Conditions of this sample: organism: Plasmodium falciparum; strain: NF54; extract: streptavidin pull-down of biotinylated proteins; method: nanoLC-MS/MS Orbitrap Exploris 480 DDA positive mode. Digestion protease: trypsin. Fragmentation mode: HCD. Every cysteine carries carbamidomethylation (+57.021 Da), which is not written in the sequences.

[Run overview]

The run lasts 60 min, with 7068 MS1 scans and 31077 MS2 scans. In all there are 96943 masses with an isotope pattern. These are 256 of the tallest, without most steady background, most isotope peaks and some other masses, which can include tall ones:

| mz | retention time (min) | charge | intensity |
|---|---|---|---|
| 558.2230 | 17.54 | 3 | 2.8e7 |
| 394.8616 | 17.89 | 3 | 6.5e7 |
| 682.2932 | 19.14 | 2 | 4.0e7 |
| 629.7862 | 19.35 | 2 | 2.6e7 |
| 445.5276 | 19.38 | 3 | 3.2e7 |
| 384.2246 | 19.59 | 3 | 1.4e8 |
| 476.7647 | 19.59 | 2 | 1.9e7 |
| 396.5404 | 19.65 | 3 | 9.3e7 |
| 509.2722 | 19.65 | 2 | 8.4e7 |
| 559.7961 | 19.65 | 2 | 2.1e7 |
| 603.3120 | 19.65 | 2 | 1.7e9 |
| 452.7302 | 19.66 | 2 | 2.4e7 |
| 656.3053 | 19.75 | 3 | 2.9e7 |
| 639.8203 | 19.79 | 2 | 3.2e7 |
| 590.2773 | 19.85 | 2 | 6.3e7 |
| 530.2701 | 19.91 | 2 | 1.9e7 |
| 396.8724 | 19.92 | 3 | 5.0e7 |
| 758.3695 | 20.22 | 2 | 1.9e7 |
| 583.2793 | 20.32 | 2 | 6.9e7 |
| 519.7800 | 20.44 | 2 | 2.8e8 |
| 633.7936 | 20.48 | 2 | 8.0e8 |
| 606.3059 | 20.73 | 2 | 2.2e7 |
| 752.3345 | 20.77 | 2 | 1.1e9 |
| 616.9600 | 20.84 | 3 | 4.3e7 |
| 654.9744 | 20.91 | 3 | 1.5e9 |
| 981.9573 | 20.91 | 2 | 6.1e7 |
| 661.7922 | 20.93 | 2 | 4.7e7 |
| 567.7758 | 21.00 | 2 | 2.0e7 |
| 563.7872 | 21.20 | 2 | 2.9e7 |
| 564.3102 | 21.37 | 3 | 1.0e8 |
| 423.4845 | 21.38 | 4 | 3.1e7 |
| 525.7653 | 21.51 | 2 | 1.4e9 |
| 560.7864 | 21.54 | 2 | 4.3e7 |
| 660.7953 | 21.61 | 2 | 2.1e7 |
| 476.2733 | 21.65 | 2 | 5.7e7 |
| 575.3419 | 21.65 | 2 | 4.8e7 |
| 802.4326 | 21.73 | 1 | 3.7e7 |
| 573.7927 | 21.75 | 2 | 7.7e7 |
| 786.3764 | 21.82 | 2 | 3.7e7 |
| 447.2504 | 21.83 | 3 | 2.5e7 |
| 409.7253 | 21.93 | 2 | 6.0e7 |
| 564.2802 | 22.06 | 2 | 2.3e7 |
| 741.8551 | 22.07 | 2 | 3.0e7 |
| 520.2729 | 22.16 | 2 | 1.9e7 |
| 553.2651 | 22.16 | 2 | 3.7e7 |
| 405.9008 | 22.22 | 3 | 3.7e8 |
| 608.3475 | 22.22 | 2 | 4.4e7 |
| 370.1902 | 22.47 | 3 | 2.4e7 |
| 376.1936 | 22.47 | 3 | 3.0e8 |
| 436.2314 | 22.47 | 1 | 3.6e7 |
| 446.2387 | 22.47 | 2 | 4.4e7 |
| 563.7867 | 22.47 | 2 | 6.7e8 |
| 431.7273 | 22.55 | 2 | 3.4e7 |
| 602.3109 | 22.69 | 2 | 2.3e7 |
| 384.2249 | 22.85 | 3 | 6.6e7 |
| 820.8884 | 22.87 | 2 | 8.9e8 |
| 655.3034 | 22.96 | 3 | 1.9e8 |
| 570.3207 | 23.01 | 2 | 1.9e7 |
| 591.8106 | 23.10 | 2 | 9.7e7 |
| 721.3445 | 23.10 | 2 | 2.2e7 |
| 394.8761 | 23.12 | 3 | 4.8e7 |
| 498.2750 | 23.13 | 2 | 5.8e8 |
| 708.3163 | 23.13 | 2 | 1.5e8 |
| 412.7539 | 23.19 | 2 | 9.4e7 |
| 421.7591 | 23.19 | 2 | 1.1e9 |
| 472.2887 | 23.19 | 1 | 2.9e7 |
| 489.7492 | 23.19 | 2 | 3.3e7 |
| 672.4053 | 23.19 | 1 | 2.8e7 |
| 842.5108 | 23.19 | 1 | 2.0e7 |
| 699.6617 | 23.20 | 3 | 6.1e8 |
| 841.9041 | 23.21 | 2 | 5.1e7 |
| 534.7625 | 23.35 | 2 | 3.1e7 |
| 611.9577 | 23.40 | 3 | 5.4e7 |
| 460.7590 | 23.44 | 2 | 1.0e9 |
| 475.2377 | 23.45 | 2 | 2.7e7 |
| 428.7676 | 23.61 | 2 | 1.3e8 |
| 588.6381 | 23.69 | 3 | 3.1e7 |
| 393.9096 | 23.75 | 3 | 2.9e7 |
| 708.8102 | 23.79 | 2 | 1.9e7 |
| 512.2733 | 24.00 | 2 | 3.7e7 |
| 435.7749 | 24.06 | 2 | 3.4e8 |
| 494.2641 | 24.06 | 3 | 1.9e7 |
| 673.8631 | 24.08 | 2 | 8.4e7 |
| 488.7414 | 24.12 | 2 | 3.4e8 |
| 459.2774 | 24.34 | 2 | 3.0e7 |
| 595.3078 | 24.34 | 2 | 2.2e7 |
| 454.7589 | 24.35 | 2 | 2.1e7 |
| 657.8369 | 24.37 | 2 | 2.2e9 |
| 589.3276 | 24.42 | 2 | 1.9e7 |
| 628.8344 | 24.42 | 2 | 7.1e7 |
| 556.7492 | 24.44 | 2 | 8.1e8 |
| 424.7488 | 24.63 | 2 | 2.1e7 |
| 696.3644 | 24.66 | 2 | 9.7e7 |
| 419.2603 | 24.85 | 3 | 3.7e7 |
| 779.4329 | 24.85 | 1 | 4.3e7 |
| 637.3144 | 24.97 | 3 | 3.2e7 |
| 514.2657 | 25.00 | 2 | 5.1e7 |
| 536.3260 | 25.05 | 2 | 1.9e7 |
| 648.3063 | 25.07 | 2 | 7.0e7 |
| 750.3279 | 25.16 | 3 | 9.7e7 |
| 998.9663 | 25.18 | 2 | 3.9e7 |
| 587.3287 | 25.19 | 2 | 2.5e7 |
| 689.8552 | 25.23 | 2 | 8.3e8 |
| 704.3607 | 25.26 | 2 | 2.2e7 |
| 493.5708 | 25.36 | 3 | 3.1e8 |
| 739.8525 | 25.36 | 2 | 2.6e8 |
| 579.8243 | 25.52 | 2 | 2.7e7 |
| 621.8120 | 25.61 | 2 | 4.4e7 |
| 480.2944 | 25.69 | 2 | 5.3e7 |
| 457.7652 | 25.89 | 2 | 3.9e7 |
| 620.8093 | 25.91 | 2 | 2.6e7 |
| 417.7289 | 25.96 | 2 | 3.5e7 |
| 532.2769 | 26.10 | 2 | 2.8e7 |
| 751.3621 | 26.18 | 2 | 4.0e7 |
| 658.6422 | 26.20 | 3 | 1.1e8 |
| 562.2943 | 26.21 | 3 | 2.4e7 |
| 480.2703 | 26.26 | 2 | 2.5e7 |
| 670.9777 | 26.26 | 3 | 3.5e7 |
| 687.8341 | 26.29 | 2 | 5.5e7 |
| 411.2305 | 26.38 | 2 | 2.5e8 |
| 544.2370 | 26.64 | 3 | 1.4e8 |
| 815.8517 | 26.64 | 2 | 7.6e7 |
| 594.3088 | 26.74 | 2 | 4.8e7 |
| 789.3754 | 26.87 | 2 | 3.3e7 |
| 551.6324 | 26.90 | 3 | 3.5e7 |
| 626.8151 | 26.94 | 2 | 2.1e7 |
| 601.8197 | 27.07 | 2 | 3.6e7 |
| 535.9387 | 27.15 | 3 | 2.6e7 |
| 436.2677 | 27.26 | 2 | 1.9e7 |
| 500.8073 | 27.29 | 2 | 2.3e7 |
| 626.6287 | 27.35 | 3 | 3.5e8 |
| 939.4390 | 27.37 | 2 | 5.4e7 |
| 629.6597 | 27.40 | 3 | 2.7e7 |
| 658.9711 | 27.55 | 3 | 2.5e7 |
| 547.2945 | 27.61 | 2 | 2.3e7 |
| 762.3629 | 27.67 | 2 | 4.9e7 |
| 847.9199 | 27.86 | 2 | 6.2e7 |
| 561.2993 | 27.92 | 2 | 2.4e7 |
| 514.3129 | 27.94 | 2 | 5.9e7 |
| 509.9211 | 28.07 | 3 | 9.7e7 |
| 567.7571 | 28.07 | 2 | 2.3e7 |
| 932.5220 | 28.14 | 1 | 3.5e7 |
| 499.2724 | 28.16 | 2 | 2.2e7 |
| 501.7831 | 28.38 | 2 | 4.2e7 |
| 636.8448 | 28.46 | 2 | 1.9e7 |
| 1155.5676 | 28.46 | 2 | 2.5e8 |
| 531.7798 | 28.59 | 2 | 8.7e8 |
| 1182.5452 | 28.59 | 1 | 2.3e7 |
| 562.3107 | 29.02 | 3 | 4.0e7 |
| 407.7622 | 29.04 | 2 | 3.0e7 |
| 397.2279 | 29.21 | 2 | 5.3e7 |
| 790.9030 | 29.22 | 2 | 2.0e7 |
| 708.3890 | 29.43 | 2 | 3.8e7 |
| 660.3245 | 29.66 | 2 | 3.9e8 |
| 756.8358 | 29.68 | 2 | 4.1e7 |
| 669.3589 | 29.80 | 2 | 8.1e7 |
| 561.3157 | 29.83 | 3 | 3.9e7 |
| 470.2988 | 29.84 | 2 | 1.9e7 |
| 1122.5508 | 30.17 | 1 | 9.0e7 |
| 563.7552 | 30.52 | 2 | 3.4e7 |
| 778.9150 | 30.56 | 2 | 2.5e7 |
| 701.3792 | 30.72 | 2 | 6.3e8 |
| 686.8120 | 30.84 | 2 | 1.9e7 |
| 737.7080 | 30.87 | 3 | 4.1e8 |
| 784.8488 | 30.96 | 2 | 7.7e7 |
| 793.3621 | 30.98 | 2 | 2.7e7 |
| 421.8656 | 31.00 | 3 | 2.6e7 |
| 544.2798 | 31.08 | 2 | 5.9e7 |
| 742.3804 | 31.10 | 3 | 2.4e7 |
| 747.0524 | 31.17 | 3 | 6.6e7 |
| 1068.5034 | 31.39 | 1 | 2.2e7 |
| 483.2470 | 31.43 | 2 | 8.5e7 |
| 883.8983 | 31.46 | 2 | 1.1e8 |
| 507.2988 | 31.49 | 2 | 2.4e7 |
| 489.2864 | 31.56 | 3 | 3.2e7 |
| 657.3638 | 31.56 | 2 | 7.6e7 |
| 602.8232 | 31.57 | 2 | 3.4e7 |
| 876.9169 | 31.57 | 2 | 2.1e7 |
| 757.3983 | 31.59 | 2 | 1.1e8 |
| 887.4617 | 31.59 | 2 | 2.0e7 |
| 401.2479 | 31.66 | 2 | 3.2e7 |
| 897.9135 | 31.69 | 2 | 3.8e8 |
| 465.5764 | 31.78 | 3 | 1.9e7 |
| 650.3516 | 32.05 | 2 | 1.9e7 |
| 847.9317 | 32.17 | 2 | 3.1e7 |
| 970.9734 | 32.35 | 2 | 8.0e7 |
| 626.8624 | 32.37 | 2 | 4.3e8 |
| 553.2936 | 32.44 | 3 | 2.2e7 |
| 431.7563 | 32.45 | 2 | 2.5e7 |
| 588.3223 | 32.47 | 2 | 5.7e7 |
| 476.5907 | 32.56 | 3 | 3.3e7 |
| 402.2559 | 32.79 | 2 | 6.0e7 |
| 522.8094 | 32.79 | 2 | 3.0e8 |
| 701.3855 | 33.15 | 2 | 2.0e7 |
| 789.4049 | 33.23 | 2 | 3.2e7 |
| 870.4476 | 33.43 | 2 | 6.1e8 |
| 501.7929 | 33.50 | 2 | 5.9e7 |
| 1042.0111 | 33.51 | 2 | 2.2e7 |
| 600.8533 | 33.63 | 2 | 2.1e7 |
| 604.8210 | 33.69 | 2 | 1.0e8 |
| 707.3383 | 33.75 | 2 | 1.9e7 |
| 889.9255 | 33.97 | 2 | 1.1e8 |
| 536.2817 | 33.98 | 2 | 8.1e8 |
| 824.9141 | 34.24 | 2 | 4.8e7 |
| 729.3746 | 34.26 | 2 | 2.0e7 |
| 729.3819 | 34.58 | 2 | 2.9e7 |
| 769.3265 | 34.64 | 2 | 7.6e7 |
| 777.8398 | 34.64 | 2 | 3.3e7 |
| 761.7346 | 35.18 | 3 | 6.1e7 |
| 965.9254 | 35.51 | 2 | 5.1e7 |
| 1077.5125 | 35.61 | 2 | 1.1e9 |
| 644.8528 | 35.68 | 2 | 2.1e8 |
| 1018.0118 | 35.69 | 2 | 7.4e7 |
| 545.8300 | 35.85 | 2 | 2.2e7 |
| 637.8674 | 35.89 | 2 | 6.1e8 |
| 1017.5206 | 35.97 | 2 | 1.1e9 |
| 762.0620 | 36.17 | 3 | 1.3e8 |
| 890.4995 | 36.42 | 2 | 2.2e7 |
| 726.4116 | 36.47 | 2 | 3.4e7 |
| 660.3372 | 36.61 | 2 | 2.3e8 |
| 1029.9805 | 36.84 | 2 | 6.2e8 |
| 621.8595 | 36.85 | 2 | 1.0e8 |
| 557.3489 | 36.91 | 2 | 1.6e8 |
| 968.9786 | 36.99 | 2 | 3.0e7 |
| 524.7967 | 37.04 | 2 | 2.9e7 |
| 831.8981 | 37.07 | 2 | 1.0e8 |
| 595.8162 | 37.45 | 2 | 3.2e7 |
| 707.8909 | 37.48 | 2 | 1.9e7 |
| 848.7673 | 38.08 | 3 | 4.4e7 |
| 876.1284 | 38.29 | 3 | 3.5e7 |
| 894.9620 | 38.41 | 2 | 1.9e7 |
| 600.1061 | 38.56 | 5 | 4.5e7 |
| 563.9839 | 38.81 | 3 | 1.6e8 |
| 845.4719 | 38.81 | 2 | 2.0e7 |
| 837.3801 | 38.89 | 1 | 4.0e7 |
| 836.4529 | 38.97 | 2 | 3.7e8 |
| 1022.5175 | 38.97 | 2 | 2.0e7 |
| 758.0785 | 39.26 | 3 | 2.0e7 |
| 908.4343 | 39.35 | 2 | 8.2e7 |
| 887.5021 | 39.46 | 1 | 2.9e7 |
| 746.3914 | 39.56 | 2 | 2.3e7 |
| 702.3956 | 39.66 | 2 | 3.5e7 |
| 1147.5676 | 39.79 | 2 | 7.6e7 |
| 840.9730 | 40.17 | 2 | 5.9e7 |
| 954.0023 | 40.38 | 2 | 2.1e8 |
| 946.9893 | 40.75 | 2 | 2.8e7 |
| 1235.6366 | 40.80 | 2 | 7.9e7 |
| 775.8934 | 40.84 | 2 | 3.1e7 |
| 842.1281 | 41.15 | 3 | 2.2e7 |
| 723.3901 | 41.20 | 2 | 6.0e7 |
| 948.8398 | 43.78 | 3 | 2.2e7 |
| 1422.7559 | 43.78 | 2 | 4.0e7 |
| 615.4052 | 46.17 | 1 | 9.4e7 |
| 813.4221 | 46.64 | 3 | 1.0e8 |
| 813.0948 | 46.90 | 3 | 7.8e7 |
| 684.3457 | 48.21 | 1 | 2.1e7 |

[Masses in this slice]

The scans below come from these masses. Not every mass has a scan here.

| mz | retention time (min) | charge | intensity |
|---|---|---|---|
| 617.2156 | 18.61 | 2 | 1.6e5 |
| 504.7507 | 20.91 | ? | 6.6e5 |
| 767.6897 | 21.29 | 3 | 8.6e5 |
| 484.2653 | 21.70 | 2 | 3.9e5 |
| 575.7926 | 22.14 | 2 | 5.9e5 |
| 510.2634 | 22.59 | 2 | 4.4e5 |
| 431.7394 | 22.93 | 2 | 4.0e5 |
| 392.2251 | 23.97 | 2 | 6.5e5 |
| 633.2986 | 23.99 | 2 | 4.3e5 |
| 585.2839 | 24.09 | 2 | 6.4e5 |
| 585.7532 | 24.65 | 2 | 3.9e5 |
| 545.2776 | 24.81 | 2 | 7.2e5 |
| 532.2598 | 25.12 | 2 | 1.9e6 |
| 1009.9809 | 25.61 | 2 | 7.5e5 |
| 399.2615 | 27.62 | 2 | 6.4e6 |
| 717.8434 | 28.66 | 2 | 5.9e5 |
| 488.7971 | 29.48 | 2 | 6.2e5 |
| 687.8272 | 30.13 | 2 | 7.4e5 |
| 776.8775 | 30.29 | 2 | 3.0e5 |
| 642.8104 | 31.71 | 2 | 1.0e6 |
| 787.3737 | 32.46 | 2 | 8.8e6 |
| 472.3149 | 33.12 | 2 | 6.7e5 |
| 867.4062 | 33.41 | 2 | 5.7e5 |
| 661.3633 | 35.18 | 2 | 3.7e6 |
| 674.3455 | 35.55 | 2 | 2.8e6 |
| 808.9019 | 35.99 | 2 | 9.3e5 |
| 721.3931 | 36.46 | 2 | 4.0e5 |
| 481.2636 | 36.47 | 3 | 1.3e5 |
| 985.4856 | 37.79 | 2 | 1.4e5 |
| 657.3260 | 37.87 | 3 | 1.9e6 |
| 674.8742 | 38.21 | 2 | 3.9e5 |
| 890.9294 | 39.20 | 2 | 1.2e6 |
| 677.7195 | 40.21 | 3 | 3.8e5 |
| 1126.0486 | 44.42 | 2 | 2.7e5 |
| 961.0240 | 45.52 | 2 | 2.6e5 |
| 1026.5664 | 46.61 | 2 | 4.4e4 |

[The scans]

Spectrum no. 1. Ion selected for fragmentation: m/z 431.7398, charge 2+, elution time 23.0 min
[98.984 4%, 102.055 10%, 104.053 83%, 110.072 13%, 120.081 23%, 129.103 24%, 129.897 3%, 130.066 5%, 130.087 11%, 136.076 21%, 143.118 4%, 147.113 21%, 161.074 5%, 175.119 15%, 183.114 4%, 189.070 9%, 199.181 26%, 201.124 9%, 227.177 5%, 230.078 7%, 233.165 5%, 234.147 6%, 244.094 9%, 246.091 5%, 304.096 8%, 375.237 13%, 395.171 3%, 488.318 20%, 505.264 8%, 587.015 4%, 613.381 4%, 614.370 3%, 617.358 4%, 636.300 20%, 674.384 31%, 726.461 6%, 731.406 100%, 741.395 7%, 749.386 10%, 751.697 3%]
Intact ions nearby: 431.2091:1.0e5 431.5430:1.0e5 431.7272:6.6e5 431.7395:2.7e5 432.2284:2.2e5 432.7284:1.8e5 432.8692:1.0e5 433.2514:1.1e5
Proposed peptide: LLMGDVSK
Confidence in the match: 0.90
Also possible: none
Peak assignments:
104.05  imm(M)
129.10  y1-H2O
130.09  y1-NH3
147.11  y1
199.18  a2
227.18  b2
234.15  y2
304.10  MGD internal
505.26  y5
636.30  y6
749.39  y7

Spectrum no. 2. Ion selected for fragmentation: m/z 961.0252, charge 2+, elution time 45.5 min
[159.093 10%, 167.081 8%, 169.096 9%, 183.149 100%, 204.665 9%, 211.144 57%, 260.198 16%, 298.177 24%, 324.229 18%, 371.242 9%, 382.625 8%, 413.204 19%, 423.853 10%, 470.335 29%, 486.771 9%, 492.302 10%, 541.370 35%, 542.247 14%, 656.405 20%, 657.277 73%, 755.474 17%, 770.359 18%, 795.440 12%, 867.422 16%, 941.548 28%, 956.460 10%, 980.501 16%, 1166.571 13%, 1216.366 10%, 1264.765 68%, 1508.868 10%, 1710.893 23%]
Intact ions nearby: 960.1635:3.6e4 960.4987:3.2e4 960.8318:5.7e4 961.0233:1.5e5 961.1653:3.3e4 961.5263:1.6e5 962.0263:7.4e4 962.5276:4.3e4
Proposed peptide: PLSDEDPLLWVDAPLIK
Confidence in the match: 0.99
Also possible: none
Peak assignments:
159.09  imm(W)
169.10  AP internal
183.15  a2
211.14  b2
260.20  y2
298.18  b3
324.23  PLL internal
413.20  b4
470.34  y4
541.37  y5
542.25  b5
656.41  y6
657.28  b6
755.47  y7
867.42  b8
941.55  y8
980.50  b9
1166.57  b10
1264.77  y11
1710.89  y15

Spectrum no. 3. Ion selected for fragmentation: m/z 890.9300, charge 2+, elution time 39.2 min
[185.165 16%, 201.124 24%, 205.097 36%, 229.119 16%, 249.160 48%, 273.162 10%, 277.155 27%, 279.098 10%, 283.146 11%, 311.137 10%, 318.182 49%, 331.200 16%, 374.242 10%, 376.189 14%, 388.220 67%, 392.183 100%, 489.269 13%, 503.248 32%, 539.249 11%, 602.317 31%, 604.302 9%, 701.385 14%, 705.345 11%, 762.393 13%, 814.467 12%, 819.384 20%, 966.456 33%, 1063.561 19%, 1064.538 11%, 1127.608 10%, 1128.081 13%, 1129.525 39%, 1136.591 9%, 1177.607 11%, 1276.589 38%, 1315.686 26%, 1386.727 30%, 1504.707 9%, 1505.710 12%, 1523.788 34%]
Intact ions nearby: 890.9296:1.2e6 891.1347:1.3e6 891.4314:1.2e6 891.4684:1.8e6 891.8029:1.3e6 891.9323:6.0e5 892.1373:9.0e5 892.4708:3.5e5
Proposed peptide: LYDIFYFNTDDNLK
Confidence in the match: 0.99
Also possible: none
Peak assignments:
249.16  a2
277.16  b2
374.24  y3
376.19  DIF internal
392.18  b3
489.27  y4
539.25  YDIF internal
604.30  y5
705.35  y6
819.38  y7
966.46  y8
1129.53  y9
1276.59  y10
1504.71  y12
1505.71  y12 iso1
Looks chimeric with: FGIVEGLMTTVHASTANQLVVDGPSK (3+), giving b2 205.10, b3 318.18, y3 331.20, y4 388.22, y5 503.25, y6 602.32, y7 701.39, y8 814.47, y11 1127.61, y13 1315.69, y14 1386.73, y15 1523.79

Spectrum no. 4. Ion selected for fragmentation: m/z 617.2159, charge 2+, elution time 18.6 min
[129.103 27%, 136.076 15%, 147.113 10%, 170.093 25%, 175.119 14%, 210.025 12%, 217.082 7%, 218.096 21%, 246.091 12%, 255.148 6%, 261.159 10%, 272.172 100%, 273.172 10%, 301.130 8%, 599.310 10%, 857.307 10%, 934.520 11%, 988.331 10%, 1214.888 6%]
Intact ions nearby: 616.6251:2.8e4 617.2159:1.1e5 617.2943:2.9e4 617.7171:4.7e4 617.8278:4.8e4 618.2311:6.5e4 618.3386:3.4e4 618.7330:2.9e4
Proposed peptide: not identified

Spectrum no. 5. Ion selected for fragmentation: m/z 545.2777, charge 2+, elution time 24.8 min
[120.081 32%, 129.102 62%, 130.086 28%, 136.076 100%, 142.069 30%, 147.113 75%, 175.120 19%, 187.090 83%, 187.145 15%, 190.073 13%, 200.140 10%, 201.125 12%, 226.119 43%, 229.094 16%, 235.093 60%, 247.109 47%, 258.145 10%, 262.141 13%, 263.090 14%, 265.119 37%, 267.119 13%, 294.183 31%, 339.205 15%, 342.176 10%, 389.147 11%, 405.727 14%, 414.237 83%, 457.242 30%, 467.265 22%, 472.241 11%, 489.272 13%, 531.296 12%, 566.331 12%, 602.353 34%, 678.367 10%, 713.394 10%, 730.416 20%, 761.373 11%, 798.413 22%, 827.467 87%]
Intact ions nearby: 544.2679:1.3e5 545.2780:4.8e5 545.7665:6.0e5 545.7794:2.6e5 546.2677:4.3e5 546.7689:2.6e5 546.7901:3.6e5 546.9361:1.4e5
Proposed peptide: no reliable match

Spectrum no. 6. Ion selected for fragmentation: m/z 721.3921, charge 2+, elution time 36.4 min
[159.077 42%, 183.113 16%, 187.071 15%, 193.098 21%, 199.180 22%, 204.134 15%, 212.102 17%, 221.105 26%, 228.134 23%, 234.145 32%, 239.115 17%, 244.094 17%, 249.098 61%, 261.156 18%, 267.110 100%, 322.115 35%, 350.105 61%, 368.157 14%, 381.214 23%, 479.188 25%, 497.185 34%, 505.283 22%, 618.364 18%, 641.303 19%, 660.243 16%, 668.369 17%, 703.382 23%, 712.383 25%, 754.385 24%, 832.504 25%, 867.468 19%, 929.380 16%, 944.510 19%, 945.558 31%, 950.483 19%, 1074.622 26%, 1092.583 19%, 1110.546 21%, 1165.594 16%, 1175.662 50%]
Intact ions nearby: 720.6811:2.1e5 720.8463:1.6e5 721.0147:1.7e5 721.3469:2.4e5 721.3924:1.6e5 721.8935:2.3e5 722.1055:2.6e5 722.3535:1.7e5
Proposed peptide: EHTEITILNMLK
Confidence in the match: 0.90
Also possible: none
Peak assignments:
239.12  a2
249.10  b2-H2O
267.11  b2
368.16  b3
479.19  b4-H2O
505.28  y4
618.36  y5
712.38  precursor-H2O^2
832.50  y7
1074.62  y9
1175.66  y10

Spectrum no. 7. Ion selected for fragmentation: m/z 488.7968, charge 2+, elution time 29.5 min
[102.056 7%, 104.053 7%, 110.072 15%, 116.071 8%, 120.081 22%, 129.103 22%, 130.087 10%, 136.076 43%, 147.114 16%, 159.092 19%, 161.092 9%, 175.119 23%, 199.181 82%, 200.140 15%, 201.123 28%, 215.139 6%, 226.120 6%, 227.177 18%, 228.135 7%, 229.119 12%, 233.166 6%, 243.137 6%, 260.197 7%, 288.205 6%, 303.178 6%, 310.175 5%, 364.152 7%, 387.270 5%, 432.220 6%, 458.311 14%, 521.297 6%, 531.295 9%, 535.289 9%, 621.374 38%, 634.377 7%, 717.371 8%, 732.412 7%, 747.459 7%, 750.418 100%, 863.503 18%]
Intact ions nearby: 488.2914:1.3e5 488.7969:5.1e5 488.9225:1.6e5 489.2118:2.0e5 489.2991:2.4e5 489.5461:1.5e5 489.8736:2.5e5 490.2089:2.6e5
Proposed peptide: LIEYAVLR
Confidence in the match: 0.99
Also possible: none
Peak assignments:
102.06  imm(E)
136.08  imm(Y)
175.12  y1
199.18  a2
215.14  IE-CO internal
227.18  b2
243.14  IE internal
288.21  y2
364.15  EYA internal
387.27  y3
458.31  y4
621.37  y5
732.41  y6-H2O
750.42  y6
863.50  y7

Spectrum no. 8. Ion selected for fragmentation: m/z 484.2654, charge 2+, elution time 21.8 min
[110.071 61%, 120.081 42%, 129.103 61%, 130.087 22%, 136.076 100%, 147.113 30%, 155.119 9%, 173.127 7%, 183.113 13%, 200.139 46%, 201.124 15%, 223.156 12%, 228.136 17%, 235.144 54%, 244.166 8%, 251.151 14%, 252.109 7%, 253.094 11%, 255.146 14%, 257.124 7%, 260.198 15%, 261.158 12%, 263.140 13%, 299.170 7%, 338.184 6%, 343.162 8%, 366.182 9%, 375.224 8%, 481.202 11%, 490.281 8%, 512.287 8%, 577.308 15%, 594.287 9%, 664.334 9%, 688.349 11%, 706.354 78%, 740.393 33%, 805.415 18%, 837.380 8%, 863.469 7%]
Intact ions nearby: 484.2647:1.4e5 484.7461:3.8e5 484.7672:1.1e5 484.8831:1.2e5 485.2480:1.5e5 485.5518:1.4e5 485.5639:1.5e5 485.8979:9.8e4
Proposed peptide: NIDIHDIK
Confidence in the match: 0.99
Also possible: none
Peak assignments:
110.07  imm(H)
129.10  y1-H2O
130.09  y1-NH3
147.11  y1
200.14  a2
228.14  b2
260.20  y2
343.16  b3
375.22  y3
481.20  DIHD internal
512.29  y4
740.39  y6

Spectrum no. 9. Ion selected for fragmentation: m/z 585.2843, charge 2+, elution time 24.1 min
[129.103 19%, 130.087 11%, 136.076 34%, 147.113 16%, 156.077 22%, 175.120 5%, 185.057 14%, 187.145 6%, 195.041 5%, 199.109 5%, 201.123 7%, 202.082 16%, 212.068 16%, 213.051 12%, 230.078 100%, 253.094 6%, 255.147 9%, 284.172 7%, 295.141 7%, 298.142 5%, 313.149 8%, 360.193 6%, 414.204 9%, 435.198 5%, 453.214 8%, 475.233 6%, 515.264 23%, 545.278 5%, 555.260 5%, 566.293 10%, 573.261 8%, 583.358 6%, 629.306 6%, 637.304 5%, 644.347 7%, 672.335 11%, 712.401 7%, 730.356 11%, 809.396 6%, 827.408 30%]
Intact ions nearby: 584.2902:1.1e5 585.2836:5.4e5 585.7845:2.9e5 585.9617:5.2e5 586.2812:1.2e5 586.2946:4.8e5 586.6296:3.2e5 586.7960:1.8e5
Proposed peptide: DNLPTNPYVH
Confidence in the match: 0.99
Also possible: none
Peak assignments:
136.08  imm(Y)
156.08  y1
199.11  PT internal
202.08  a2
212.07  b2-H2O
213.05  b2-NH3
230.08  b2
255.15  y2
295.14  PTN-H2O internal
313.15  PTN internal
360.19  PYV internal
414.20  y7^2
515.26  y4
629.31  y5
637.30  b6-H2O
672.34  PTNPYV internal
730.36  y6
809.40  y7-H2O
827.41  y7

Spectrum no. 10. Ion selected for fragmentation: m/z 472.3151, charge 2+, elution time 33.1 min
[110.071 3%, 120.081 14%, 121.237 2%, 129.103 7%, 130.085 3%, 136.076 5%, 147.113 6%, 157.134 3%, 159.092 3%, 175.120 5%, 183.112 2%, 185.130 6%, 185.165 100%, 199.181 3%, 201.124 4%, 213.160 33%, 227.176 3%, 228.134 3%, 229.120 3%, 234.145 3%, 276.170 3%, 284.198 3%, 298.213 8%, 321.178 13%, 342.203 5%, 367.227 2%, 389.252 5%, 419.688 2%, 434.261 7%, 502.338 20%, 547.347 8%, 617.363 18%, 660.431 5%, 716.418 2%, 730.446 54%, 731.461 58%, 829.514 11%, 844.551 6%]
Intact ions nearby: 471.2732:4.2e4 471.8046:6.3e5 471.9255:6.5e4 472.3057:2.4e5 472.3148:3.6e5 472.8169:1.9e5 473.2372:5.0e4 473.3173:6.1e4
Proposed peptide: VIALLLSSK
Confidence in the match: 0.99
Also possible: none
Peak assignments:
129.10  y1-H2O
130.09  y1-NH3
147.11  y1
157.13  IA-CO internal
183.11  LS-H2O internal
185.13  IA internal
185.17  a2
199.18  LL-CO internal
201.12  LS internal
213.16  b2
227.18  LL internal
234.15  y2
284.20  b3
298.21  IAL internal
321.18  y3
434.26  y4
547.35  y5
660.43  y6
844.55  y8

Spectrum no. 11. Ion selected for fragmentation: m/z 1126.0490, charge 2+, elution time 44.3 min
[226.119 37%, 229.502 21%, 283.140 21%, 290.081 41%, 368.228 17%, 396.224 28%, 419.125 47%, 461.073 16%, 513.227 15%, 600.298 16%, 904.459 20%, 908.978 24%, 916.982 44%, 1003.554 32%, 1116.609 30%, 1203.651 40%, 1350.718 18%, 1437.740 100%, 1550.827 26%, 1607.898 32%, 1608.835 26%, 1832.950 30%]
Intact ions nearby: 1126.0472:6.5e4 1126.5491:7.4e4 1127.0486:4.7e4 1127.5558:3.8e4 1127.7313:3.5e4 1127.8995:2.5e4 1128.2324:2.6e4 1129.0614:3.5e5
Proposed peptide: CEEPQGISFSLVESLDALEK
Confidence in the match: 0.90
Also possible: none
Peak assignments:
226.12  PQ internal
283.14  PQG internal
290.08  b2
396.22  PQGI internal
419.13  b3
904.46  y8
916.98  y17^2
1116.61  y10
1203.65  y11
1350.72  y12
1437.74  y13
1550.83  y14
1832.95  y17

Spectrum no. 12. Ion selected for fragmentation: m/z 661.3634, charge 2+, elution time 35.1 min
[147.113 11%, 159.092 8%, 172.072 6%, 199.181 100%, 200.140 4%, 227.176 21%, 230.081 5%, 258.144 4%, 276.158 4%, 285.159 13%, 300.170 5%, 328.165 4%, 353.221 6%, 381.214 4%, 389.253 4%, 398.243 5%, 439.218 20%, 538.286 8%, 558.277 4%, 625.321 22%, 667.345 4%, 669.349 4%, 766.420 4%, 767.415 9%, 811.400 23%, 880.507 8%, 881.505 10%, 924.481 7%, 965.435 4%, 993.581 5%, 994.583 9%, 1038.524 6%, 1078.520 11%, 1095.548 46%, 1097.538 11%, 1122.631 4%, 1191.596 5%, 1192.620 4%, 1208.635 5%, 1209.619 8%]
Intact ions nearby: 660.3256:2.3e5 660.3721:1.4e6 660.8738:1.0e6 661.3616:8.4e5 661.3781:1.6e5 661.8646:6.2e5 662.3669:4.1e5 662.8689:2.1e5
Proposed peptide: LIGNLWSVYEK
Confidence in the match: 0.99
Also possible: none
Peak assignments:
147.11  y1
159.09  imm(W)
172.07  GN internal
199.18  a2
227.18  b2
258.14  y2-H2O
276.16  y2
285.16  IGN internal
300.17  LW internal
381.21  b4-NH3
398.24  b4
439.22  y3
538.29  y4
625.32  y5
766.42  b7-H2O
767.42  b7-NH3
811.40  y6
924.48  y7
1038.52  y8
1078.52  y9-NH3
1095.55  y9
1191.60  y10-NH3
1208.64  y10

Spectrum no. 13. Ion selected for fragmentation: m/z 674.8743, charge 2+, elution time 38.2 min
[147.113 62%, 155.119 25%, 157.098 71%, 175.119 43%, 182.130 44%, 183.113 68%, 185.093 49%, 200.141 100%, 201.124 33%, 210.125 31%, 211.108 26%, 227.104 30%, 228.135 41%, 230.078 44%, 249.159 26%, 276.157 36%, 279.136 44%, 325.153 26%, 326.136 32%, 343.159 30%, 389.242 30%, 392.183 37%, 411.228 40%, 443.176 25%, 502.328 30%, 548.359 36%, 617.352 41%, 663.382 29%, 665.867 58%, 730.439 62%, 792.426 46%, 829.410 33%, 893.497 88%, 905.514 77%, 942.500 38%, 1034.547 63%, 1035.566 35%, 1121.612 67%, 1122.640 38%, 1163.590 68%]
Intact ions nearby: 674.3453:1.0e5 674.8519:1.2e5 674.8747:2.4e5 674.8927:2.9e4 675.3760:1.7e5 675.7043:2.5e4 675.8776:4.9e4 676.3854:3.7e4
Proposed peptide: QVDLYIDLLEK
Confidence in the match: 0.99
Also possible: none
Peak assignments:
147.11  y1
200.14  a2
210.13  b2-H2O
211.11  b2-NH3
228.14  b2
276.16  y2
325.15  b3-H2O
326.14  b3-NH3
343.16  b3
389.24  y3
392.18  DLY internal
502.33  y4
617.35  y5
665.87  precursor-H2O^2
730.44  y6
829.41  b7-H2O
893.50  y7
942.50  b8-H2O
1121.61  y9
Looks chimeric with: SPEELEDLFLR (2+), giving y1 175.12, b2 185.09, b4 443.18, y4 548.36, y5 663.38, y6 792.43, y7 905.51

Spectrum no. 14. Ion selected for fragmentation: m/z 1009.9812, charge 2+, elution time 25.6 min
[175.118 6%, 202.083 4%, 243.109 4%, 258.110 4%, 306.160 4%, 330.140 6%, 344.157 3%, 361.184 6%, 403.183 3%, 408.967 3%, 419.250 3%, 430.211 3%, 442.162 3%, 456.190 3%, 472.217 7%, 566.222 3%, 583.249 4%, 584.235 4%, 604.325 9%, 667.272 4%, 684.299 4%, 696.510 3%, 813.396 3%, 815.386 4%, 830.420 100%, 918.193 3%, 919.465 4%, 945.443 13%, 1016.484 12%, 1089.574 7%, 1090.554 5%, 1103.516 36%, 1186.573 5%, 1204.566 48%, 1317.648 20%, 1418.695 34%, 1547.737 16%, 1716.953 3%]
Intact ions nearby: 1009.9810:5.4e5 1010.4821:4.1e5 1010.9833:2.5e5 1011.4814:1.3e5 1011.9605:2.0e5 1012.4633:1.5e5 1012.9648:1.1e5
Proposed peptide: AASNQETLTSADPEGQIMR
Confidence in the match: 0.99
Also possible: none
Peak assignments:
175.12  y1
202.08  SN internal
243.11  NQ internal
258.11  QE internal
306.16  y2
330.14  SNQ internal
344.16  b4
430.21  GQIM internal
472.22  b5
583.25  b6-H2O
584.24  b6-NH3
604.33  y5
684.30  b7-H2O
813.40  y7-NH3
815.39  b8
830.42  y7
945.44  y8
1016.48  y9
1103.52  y10
1204.57  y11
1317.65  y12
1418.70  y13
1547.74  y14

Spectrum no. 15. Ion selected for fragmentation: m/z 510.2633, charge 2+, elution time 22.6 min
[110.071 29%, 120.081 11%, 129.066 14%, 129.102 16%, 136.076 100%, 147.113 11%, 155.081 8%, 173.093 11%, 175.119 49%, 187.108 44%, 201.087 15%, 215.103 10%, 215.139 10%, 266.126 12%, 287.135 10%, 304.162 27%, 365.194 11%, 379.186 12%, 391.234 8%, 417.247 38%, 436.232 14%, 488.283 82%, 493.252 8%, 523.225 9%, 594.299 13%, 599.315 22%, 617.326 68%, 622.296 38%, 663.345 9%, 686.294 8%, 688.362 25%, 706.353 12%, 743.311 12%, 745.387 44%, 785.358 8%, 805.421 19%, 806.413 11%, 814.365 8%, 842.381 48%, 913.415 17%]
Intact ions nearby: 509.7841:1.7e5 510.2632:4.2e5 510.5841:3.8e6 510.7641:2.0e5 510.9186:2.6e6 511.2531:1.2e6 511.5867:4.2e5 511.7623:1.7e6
Proposed peptide: DVVNNSPFK
Confidence in the match: 0.90
Also possible: none
Peak assignments:
120.08  imm(F)
129.10  y1-H2O
147.11  y1
187.11  a2
215.10  b2
391.23  y3
706.35  y6
805.42  y7

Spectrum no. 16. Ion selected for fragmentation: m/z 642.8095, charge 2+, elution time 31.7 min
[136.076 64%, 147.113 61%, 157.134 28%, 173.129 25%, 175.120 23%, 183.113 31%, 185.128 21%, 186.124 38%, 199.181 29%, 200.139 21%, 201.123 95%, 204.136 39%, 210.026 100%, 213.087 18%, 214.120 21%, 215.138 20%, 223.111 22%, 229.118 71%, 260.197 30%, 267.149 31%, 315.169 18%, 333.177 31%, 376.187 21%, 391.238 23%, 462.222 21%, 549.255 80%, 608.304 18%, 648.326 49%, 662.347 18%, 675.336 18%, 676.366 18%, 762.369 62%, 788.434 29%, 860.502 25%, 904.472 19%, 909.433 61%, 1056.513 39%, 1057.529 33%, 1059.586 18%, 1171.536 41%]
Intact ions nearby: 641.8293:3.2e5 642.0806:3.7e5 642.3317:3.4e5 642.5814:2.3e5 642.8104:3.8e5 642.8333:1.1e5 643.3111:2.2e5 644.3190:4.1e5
Proposed peptide: IDFFNVSEEGK
Confidence in the match: 0.99
Also possible: none
Peak assignments:
147.11  y1
186.12  y2-H2O
201.12  a2
204.14  y2
214.12  NV internal
229.12  b2
315.17  y3-H2O
333.18  y3
376.19  b3
462.22  y4
549.26  y5
648.33  y6
762.37  y7
909.43  y8
1056.51  y9
1171.54  y10

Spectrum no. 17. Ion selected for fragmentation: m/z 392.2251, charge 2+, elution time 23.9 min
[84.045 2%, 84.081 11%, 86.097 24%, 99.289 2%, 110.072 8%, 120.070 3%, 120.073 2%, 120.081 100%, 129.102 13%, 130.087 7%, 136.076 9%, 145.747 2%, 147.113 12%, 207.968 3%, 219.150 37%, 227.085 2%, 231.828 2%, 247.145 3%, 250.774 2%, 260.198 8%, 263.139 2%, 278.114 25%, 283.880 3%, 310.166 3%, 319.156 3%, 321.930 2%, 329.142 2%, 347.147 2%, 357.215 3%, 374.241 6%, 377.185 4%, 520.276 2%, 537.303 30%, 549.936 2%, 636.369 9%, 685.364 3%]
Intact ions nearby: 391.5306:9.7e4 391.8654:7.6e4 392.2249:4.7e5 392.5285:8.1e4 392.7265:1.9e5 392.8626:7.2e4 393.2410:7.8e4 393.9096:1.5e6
Proposed peptide: no confident match

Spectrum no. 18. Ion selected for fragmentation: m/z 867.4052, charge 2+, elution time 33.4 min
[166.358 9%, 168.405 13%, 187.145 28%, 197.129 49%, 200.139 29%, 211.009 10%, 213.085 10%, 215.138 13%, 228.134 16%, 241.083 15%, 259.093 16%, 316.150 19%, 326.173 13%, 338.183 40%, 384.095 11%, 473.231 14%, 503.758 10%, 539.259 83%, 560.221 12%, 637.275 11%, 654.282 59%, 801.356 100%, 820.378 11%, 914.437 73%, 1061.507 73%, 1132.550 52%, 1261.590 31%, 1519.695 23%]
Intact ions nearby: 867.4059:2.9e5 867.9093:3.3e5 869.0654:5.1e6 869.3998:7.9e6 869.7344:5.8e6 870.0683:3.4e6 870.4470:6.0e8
Proposed peptide: LTEEEAFLFN[Deamidated]SNYR
Confidence in the match: 0.75
Also possible: LTEEEAFLFNSN[Deamidated]YR (prob. 0.25)
These differ only in where the modification sits.
Peak assignments, taking the likeliest candidate:
187.15  a2
197.13  b2-H2O
215.14  b2
241.08  EE-H2O internal
259.09  EE internal
326.17  b3-H2O
338.18  y2
473.23  b4
539.26  y4
654.28  y5
801.36  y6
820.38  b7
914.44  y7
1061.51  y8
1132.55  y9
1261.59  y10
1519.70  y12

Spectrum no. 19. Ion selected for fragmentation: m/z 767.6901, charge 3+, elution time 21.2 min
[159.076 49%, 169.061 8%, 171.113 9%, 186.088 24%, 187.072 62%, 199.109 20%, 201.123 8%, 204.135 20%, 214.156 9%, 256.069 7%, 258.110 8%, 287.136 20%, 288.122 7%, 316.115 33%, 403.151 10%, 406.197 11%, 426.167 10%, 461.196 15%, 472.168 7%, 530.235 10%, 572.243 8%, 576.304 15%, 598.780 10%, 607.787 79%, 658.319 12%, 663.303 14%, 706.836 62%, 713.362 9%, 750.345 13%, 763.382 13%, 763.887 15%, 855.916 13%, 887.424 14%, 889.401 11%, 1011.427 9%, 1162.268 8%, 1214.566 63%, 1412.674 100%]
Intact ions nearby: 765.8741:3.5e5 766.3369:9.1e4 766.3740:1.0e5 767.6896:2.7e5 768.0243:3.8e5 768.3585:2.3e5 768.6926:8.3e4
Proposed peptide: DAESSTGQIPTPTESSHGISDGK
Confidence in the match: 0.99
Also possible: none
Peak assignments:
159.08  a2
169.06  b2-H2O
171.11  GI internal
186.09  GQ internal
187.07  b2
199.11  PT internal
201.12  IS internal
204.14  y2
287.14  TGQ internal
288.12  a3
316.12  b3
403.15  b4
406.20  y4
472.17  b5-H2O
576.30  y6
598.78  y12-H2O^2
607.79  y12^2
658.32  y13^2
706.84  y14^2
713.36  y7
763.38  y15^2
763.89  y15^2 iso1
855.92  y17^2
887.42  y9
889.40  b9
1214.57  y12
1412.67  y14

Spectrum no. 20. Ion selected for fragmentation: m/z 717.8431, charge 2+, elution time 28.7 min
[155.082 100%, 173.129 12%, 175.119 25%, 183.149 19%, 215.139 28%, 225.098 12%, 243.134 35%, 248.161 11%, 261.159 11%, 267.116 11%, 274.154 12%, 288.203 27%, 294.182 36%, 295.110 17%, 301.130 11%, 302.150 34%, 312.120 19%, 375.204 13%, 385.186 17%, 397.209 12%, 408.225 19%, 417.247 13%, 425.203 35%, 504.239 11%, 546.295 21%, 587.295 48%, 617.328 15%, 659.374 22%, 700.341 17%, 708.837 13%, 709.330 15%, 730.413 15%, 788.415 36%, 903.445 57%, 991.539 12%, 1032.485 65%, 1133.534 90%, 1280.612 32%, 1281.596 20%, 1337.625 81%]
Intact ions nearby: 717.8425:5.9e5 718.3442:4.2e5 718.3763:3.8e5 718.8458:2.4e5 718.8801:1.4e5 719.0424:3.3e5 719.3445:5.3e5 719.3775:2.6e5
Proposed peptide: PGFTEDEIEEIR
Confidence in the match: 0.99
Also possible: none
Peak assignments:
155.08  b2
175.12  y1
215.14  EI-CO internal
243.13  EI internal
274.15  a3
288.20  y2
302.15  b3
385.19  b4-H2O
417.25  y3
546.30  y4
659.37  y5
708.84  precursor-H2O^2
709.33  precursor-NH3^2
788.42  y6
903.45  y7
1032.49  y8
1133.53  y9
1280.61  y10
1337.63  y11

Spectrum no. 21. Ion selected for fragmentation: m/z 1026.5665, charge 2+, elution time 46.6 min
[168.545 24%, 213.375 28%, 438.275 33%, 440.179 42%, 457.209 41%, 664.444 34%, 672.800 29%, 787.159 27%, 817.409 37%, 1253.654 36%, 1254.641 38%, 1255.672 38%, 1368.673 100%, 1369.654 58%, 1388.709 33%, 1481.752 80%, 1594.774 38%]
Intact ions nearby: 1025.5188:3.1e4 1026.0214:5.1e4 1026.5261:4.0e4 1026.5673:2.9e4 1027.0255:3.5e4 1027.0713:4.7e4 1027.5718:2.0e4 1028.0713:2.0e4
Proposed peptide: IPLNLLLLETDAPWCGVK
Confidence in the match: 0.30
Also possible: none
Peak assignments:
438.28  b4
664.44  b6
817.41  y7
1388.71  y12

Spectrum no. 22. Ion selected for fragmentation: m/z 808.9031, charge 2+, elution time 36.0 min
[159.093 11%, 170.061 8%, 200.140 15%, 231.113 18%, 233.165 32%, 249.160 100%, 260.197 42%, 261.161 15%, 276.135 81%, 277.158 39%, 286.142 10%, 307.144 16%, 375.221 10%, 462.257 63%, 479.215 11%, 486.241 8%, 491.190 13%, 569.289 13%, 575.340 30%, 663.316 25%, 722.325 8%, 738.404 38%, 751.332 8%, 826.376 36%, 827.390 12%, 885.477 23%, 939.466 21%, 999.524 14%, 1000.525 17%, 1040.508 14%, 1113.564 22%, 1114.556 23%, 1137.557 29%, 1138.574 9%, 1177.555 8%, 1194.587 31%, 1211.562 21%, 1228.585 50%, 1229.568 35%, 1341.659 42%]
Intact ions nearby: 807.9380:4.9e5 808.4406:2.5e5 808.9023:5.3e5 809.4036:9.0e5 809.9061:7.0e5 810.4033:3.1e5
Proposed peptide: GAFLDNNFYISDIK
Confidence in the match: 0.99
Also possible: none
Peak assignments:
233.17  FL-CO internal
249.16  YI-CO internal
260.20  y2
261.16  FL internal
276.14  b3
277.16  YI internal
375.22  y3
462.26  y4
479.22  YISD internal
491.19  DNNF internal
575.34  y5
738.40  y6
885.48  y7
999.52  y8
1000.53  y8 iso1
1113.56  y9
1211.56  y10-NH3
1228.59  y10
1341.66  y11

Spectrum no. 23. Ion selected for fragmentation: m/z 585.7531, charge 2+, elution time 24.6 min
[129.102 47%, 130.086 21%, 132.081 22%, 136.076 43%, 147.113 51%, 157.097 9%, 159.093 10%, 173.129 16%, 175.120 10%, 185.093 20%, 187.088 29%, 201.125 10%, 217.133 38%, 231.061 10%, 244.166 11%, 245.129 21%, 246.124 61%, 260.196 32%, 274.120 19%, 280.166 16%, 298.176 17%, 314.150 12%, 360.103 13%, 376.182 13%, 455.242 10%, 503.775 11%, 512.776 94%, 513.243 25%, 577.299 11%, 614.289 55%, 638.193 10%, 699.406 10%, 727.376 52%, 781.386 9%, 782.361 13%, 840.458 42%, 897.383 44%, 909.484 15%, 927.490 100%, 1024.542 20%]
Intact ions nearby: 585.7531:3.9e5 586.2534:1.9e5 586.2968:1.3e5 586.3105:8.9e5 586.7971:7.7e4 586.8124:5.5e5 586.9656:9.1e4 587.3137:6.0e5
Proposed peptide: SWDDEYDIK
Confidence in the match: 0.99
Also possible: none
Peak assignments:
129.10  y1-H2O
130.09  y1-NH3
136.08  imm(Y)
147.11  y1
159.09  imm(W)
246.12  a2
260.20  y2
274.12  b2
360.10  DDE internal
782.36  y6
897.38  y7

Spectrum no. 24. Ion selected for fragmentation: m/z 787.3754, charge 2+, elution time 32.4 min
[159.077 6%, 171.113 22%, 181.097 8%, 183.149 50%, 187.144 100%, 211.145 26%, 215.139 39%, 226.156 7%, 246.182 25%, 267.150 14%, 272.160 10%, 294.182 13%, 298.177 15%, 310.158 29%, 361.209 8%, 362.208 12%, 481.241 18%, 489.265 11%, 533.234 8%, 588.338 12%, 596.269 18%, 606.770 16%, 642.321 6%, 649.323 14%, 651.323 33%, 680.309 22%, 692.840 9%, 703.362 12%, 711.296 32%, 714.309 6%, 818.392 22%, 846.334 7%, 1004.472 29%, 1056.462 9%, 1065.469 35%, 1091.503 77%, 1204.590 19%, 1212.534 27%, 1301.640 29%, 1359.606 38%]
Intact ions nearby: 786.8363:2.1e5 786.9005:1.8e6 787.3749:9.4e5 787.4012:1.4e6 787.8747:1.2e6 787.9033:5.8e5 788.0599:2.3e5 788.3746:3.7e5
Proposed peptide: TIFFK[Biotin]DDGNYK
Confidence in the match: 0.90
Also possible: none
Peak assignments:
187.14  a2
215.14  b2
362.21  b3
481.24  y4
533.23  y7^2
596.27  y5
606.77  y8^2
680.31  y9^2
711.30  y6
1065.47  y7
1212.53  y8
1359.61  y9

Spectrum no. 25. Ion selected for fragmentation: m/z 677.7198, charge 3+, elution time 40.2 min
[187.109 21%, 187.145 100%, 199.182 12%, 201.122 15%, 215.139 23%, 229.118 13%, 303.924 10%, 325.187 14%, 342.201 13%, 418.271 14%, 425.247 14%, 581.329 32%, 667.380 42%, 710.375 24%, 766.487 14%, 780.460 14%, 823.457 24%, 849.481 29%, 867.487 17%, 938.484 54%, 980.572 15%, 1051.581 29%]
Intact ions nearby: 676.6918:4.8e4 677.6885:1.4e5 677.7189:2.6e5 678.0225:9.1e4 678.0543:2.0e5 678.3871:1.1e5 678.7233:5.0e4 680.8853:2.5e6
Proposed peptide: DVKPINISLIDLEYTAVK
Confidence in the match: 0.99
Also possible: none
Peak assignments:
187.11  a2
201.12  y4-NH3^2
229.12  ID internal
325.19  b3-H2O
342.20  LID internal
418.27  y4
425.25  b8-H2O^2
581.33  y5
667.38  b6
710.38  y6
780.46  b7
823.46  y7
849.48  b8-H2O
867.49  b8
938.48  y8
980.57  b9
1051.58  y9

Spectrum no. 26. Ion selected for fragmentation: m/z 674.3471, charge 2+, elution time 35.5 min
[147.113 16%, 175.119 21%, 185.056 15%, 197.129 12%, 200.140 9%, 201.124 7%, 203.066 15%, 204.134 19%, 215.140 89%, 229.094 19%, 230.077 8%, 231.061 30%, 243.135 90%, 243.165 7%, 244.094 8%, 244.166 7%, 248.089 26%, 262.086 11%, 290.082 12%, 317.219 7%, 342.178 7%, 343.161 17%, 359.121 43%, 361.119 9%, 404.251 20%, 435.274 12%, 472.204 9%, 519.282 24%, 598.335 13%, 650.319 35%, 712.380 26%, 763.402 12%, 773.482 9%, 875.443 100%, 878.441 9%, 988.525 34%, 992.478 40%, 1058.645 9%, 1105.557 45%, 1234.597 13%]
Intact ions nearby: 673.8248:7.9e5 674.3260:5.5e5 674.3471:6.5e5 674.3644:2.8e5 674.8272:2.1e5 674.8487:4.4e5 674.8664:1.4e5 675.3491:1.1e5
Proposed peptide: IEIDNLMDSIGK
Confidence in the match: 0.99
Also possible: none
Peak assignments:
147.11  y1
185.06  DS-H2O internal
201.12  SI internal
203.07  DS internal
204.13  y2
215.14  a2
230.08  DN internal
243.14  b2
317.22  y3
343.16  IDN internal
404.25  y4
519.28  y5
650.32  y6
763.40  y7
992.48  y9
1105.56  y10
1234.60  y11
Looks chimeric with: DDQIYNYFLR (2+), giving y1 175.12, b2 231.06, b3 359.12, y3 435.27, b4 472.20, y4 598.34, y5 712.38, y6 875.44, y7 988.53

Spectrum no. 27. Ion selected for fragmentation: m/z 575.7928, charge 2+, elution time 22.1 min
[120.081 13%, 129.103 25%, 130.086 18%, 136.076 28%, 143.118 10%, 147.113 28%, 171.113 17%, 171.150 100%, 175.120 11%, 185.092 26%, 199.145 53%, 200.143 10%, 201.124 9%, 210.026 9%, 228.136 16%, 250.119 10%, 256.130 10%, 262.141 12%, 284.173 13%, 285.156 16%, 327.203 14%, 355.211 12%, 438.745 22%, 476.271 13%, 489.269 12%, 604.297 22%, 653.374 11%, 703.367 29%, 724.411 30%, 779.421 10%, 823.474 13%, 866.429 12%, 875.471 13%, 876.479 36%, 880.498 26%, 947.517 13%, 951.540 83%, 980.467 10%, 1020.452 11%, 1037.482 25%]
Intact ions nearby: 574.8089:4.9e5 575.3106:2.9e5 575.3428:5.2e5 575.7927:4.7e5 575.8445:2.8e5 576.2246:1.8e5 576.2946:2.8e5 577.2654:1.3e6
Proposed peptide: LGNYVDNIDK
Confidence in the match: 0.99
Also possible: none
Peak assignments:
129.10  y1-H2O
130.09  y1-NH3
136.08  imm(Y)
143.12  a2
147.11  y1
171.11  b2
262.14  y2
285.16  b3
489.27  y4
604.30  y5
703.37  y6
866.43  y7
980.47  y8
Looks chimeric with: VVAGVANALAHK (2+), giving b2 199.15, y2 284.17, b4 327.20, y3 355.21, y6 653.37, y7 724.41, y9 880.50, y10 951.54

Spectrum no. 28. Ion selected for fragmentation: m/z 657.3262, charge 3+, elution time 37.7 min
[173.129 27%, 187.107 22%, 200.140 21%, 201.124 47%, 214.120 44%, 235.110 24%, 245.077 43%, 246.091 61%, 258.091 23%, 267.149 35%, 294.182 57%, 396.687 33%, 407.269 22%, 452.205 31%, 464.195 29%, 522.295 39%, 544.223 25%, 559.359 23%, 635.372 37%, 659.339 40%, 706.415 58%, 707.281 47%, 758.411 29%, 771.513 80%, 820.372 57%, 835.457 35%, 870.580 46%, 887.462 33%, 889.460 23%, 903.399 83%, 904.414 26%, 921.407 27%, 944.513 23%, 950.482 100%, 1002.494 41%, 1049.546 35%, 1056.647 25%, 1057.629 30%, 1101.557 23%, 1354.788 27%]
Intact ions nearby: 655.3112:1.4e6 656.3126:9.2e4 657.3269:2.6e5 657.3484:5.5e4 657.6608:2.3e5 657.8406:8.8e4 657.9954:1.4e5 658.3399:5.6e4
Proposed peptide: YYHENLTVDEALDIFK
Confidence in the match: 0.99
Also possible: none
Peak assignments:
173.13  TV-CO internal
201.12  TV internal
245.08  DE internal
294.18  y2
407.27  y3
452.21  b7-H2O^2
464.20  b3
522.30  y4
635.37  y5
706.42  y6
707.28  b5
820.37  b6
835.46  y7
903.40  b7-H2O
921.41  b7
950.48  y8
1049.55  y9

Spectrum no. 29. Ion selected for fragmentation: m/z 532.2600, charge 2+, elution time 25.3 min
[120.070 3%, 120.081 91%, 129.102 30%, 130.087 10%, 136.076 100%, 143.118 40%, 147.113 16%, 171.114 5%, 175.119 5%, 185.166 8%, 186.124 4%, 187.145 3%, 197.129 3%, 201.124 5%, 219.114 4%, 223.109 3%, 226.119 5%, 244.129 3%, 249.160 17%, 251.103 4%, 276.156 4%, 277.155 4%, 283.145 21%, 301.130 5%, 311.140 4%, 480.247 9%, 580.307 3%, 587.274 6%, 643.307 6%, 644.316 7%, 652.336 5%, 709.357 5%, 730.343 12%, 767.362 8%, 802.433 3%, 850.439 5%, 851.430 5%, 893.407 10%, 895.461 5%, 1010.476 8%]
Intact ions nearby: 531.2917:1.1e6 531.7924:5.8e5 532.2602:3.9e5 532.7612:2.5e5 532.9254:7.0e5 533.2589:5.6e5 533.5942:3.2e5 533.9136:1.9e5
Proposed peptide: GIYSYGFEK
Confidence in the match: 0.99
Also possible: none
Peak assignments:
120.08  imm(F)
129.10  y1-H2O
130.09  y1-NH3
136.08  imm(Y)
143.12  a2
147.11  y1
171.11  b2
223.11  YS-CO internal
249.16  IY-CO internal
251.10  YS internal
276.16  y2
277.16  IY internal
480.25  y4
643.31  y5
730.34  y6
893.41  y7

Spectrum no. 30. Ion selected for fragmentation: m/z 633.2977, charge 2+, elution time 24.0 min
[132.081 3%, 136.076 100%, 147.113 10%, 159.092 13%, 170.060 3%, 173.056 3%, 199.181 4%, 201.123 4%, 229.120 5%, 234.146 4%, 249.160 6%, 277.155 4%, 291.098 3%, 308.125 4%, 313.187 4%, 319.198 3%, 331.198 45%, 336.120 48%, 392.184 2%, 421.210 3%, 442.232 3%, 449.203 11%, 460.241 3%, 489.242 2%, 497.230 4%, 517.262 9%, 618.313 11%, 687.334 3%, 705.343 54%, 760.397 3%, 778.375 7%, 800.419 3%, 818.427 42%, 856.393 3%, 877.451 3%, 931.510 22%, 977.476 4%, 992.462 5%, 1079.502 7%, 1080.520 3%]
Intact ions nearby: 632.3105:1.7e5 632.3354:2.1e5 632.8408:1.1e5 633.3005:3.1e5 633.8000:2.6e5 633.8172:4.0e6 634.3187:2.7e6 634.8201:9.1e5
Proposed peptide: WSDVCGLETAK
Confidence in the match: 0.90
Also possible: none
Peak assignments:
147.11  y1
159.09  imm(W)
201.12  y2-NH3
319.20  y3
778.38  y7
877.45  y8
992.46  y9
1079.50  y10

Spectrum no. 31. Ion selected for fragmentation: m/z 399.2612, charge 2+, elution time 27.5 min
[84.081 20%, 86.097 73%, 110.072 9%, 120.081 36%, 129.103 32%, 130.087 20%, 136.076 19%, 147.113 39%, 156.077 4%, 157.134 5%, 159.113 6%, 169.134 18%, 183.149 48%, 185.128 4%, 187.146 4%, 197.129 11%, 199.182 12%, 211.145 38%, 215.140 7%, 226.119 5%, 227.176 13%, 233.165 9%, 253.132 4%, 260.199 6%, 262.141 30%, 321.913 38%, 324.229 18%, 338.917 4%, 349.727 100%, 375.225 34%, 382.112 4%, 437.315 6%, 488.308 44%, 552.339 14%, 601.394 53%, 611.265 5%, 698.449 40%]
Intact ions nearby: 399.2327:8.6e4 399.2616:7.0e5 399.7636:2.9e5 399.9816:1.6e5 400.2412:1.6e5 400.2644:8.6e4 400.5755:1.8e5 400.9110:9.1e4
Proposed peptide: VPLILDK
Confidence in the match: 0.99
Also possible: none
Peak assignments:
84.08  imm(K-NH3)
86.10  imm(L/I)
129.10  y1-H2O
130.09  y1-NH3
147.11  y1
169.13  a2
183.15  PL-CO internal
197.13  b2
199.18  LI-CO internal
211.15  PL internal
227.18  LI internal
262.14  y2
324.23  PLI internal
349.73  y6^2
375.23  y3
437.32  PLIL internal
488.31  y4
552.34  PLILD internal
601.39  y5
698.45  y6

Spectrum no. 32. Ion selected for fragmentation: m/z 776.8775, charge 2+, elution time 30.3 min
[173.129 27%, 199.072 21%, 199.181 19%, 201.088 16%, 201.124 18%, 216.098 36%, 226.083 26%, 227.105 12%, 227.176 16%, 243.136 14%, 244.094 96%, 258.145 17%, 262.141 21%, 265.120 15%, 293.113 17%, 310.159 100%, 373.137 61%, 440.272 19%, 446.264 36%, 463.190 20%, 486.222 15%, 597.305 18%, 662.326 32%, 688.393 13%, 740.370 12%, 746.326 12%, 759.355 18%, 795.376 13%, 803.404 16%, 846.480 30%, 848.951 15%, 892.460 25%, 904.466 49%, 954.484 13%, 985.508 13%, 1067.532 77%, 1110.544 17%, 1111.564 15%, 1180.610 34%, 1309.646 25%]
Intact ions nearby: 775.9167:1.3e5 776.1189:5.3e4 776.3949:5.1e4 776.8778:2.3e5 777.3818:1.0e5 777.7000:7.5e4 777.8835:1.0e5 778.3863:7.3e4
Proposed peptide: NEELYTDLEGIEK
Confidence in the match: 0.99
Also possible: none
Peak assignments:
216.10  a2
226.08  b2-H2O
243.14  EL internal
244.09  b2
258.15  y2-H2O
265.12  YT internal
373.14  b3
446.26  y4
486.22  b4
688.39  y6
904.47  y8
1067.53  y9
1180.61  y10
1309.65  y11

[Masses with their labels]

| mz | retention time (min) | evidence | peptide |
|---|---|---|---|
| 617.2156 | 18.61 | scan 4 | unassigned |
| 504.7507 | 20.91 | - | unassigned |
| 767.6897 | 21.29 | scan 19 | DAESSTGQIPTPTESSHGISDGK |
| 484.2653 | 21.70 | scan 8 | NIDIHDIK |
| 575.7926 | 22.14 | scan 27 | LGNYVDNIDK |
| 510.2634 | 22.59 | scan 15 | DVVNNSPFK |
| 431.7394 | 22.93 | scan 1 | LLMGDVSK |
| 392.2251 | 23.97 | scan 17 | unassigned |
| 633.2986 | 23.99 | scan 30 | WSDVCGLETAK |
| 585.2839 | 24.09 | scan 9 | DNLPTNPYVH |
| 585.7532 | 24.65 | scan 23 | SWDDEYDIK |
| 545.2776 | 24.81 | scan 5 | unassigned |
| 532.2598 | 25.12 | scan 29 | GIYSYGFEK |
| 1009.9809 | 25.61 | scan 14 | AASNQETLTSADPEGQIMR |
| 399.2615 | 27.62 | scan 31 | VPLILDK |
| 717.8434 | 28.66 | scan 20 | PGFTEDEIEEIR |
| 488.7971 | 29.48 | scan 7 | LIEYAVLR |
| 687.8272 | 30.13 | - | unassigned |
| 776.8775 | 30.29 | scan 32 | NEELYTDLEGIEK |
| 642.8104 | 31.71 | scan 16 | IDFFNVSEEGK |
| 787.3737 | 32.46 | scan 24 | TIFFK[Biotin]DDGNYK |
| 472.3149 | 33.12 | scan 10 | VIALLLSSK |
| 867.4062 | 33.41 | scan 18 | LTEEEAFLFN[Deamidated]SNYR (site uncertain) |
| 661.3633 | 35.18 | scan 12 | LIGNLWSVYEK |
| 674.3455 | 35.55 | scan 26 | IEIDNLMDSIGK |
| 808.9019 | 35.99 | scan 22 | GAFLDNNFYISDIK |
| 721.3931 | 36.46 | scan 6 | EHTEITILNMLK |
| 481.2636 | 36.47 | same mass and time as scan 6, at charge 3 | EHTEITILNMLK |
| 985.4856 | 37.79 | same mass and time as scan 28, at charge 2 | YYHENLTVDEALDIFK |
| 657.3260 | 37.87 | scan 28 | YYHENLTVDEALDIFK |
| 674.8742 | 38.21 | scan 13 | QVDLYIDLLEK |
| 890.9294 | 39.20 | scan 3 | LYDIFYFNTDDNLK |
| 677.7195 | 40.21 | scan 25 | DVKPINISLIDLEYTAVK |
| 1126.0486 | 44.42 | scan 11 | CEEPQGISFSLVESLDALEK |
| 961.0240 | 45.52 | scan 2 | PLSDEDPLLWVDAPLIK |
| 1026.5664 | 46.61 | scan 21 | IPLNLLLLETDAPWCGVK (only a guess) |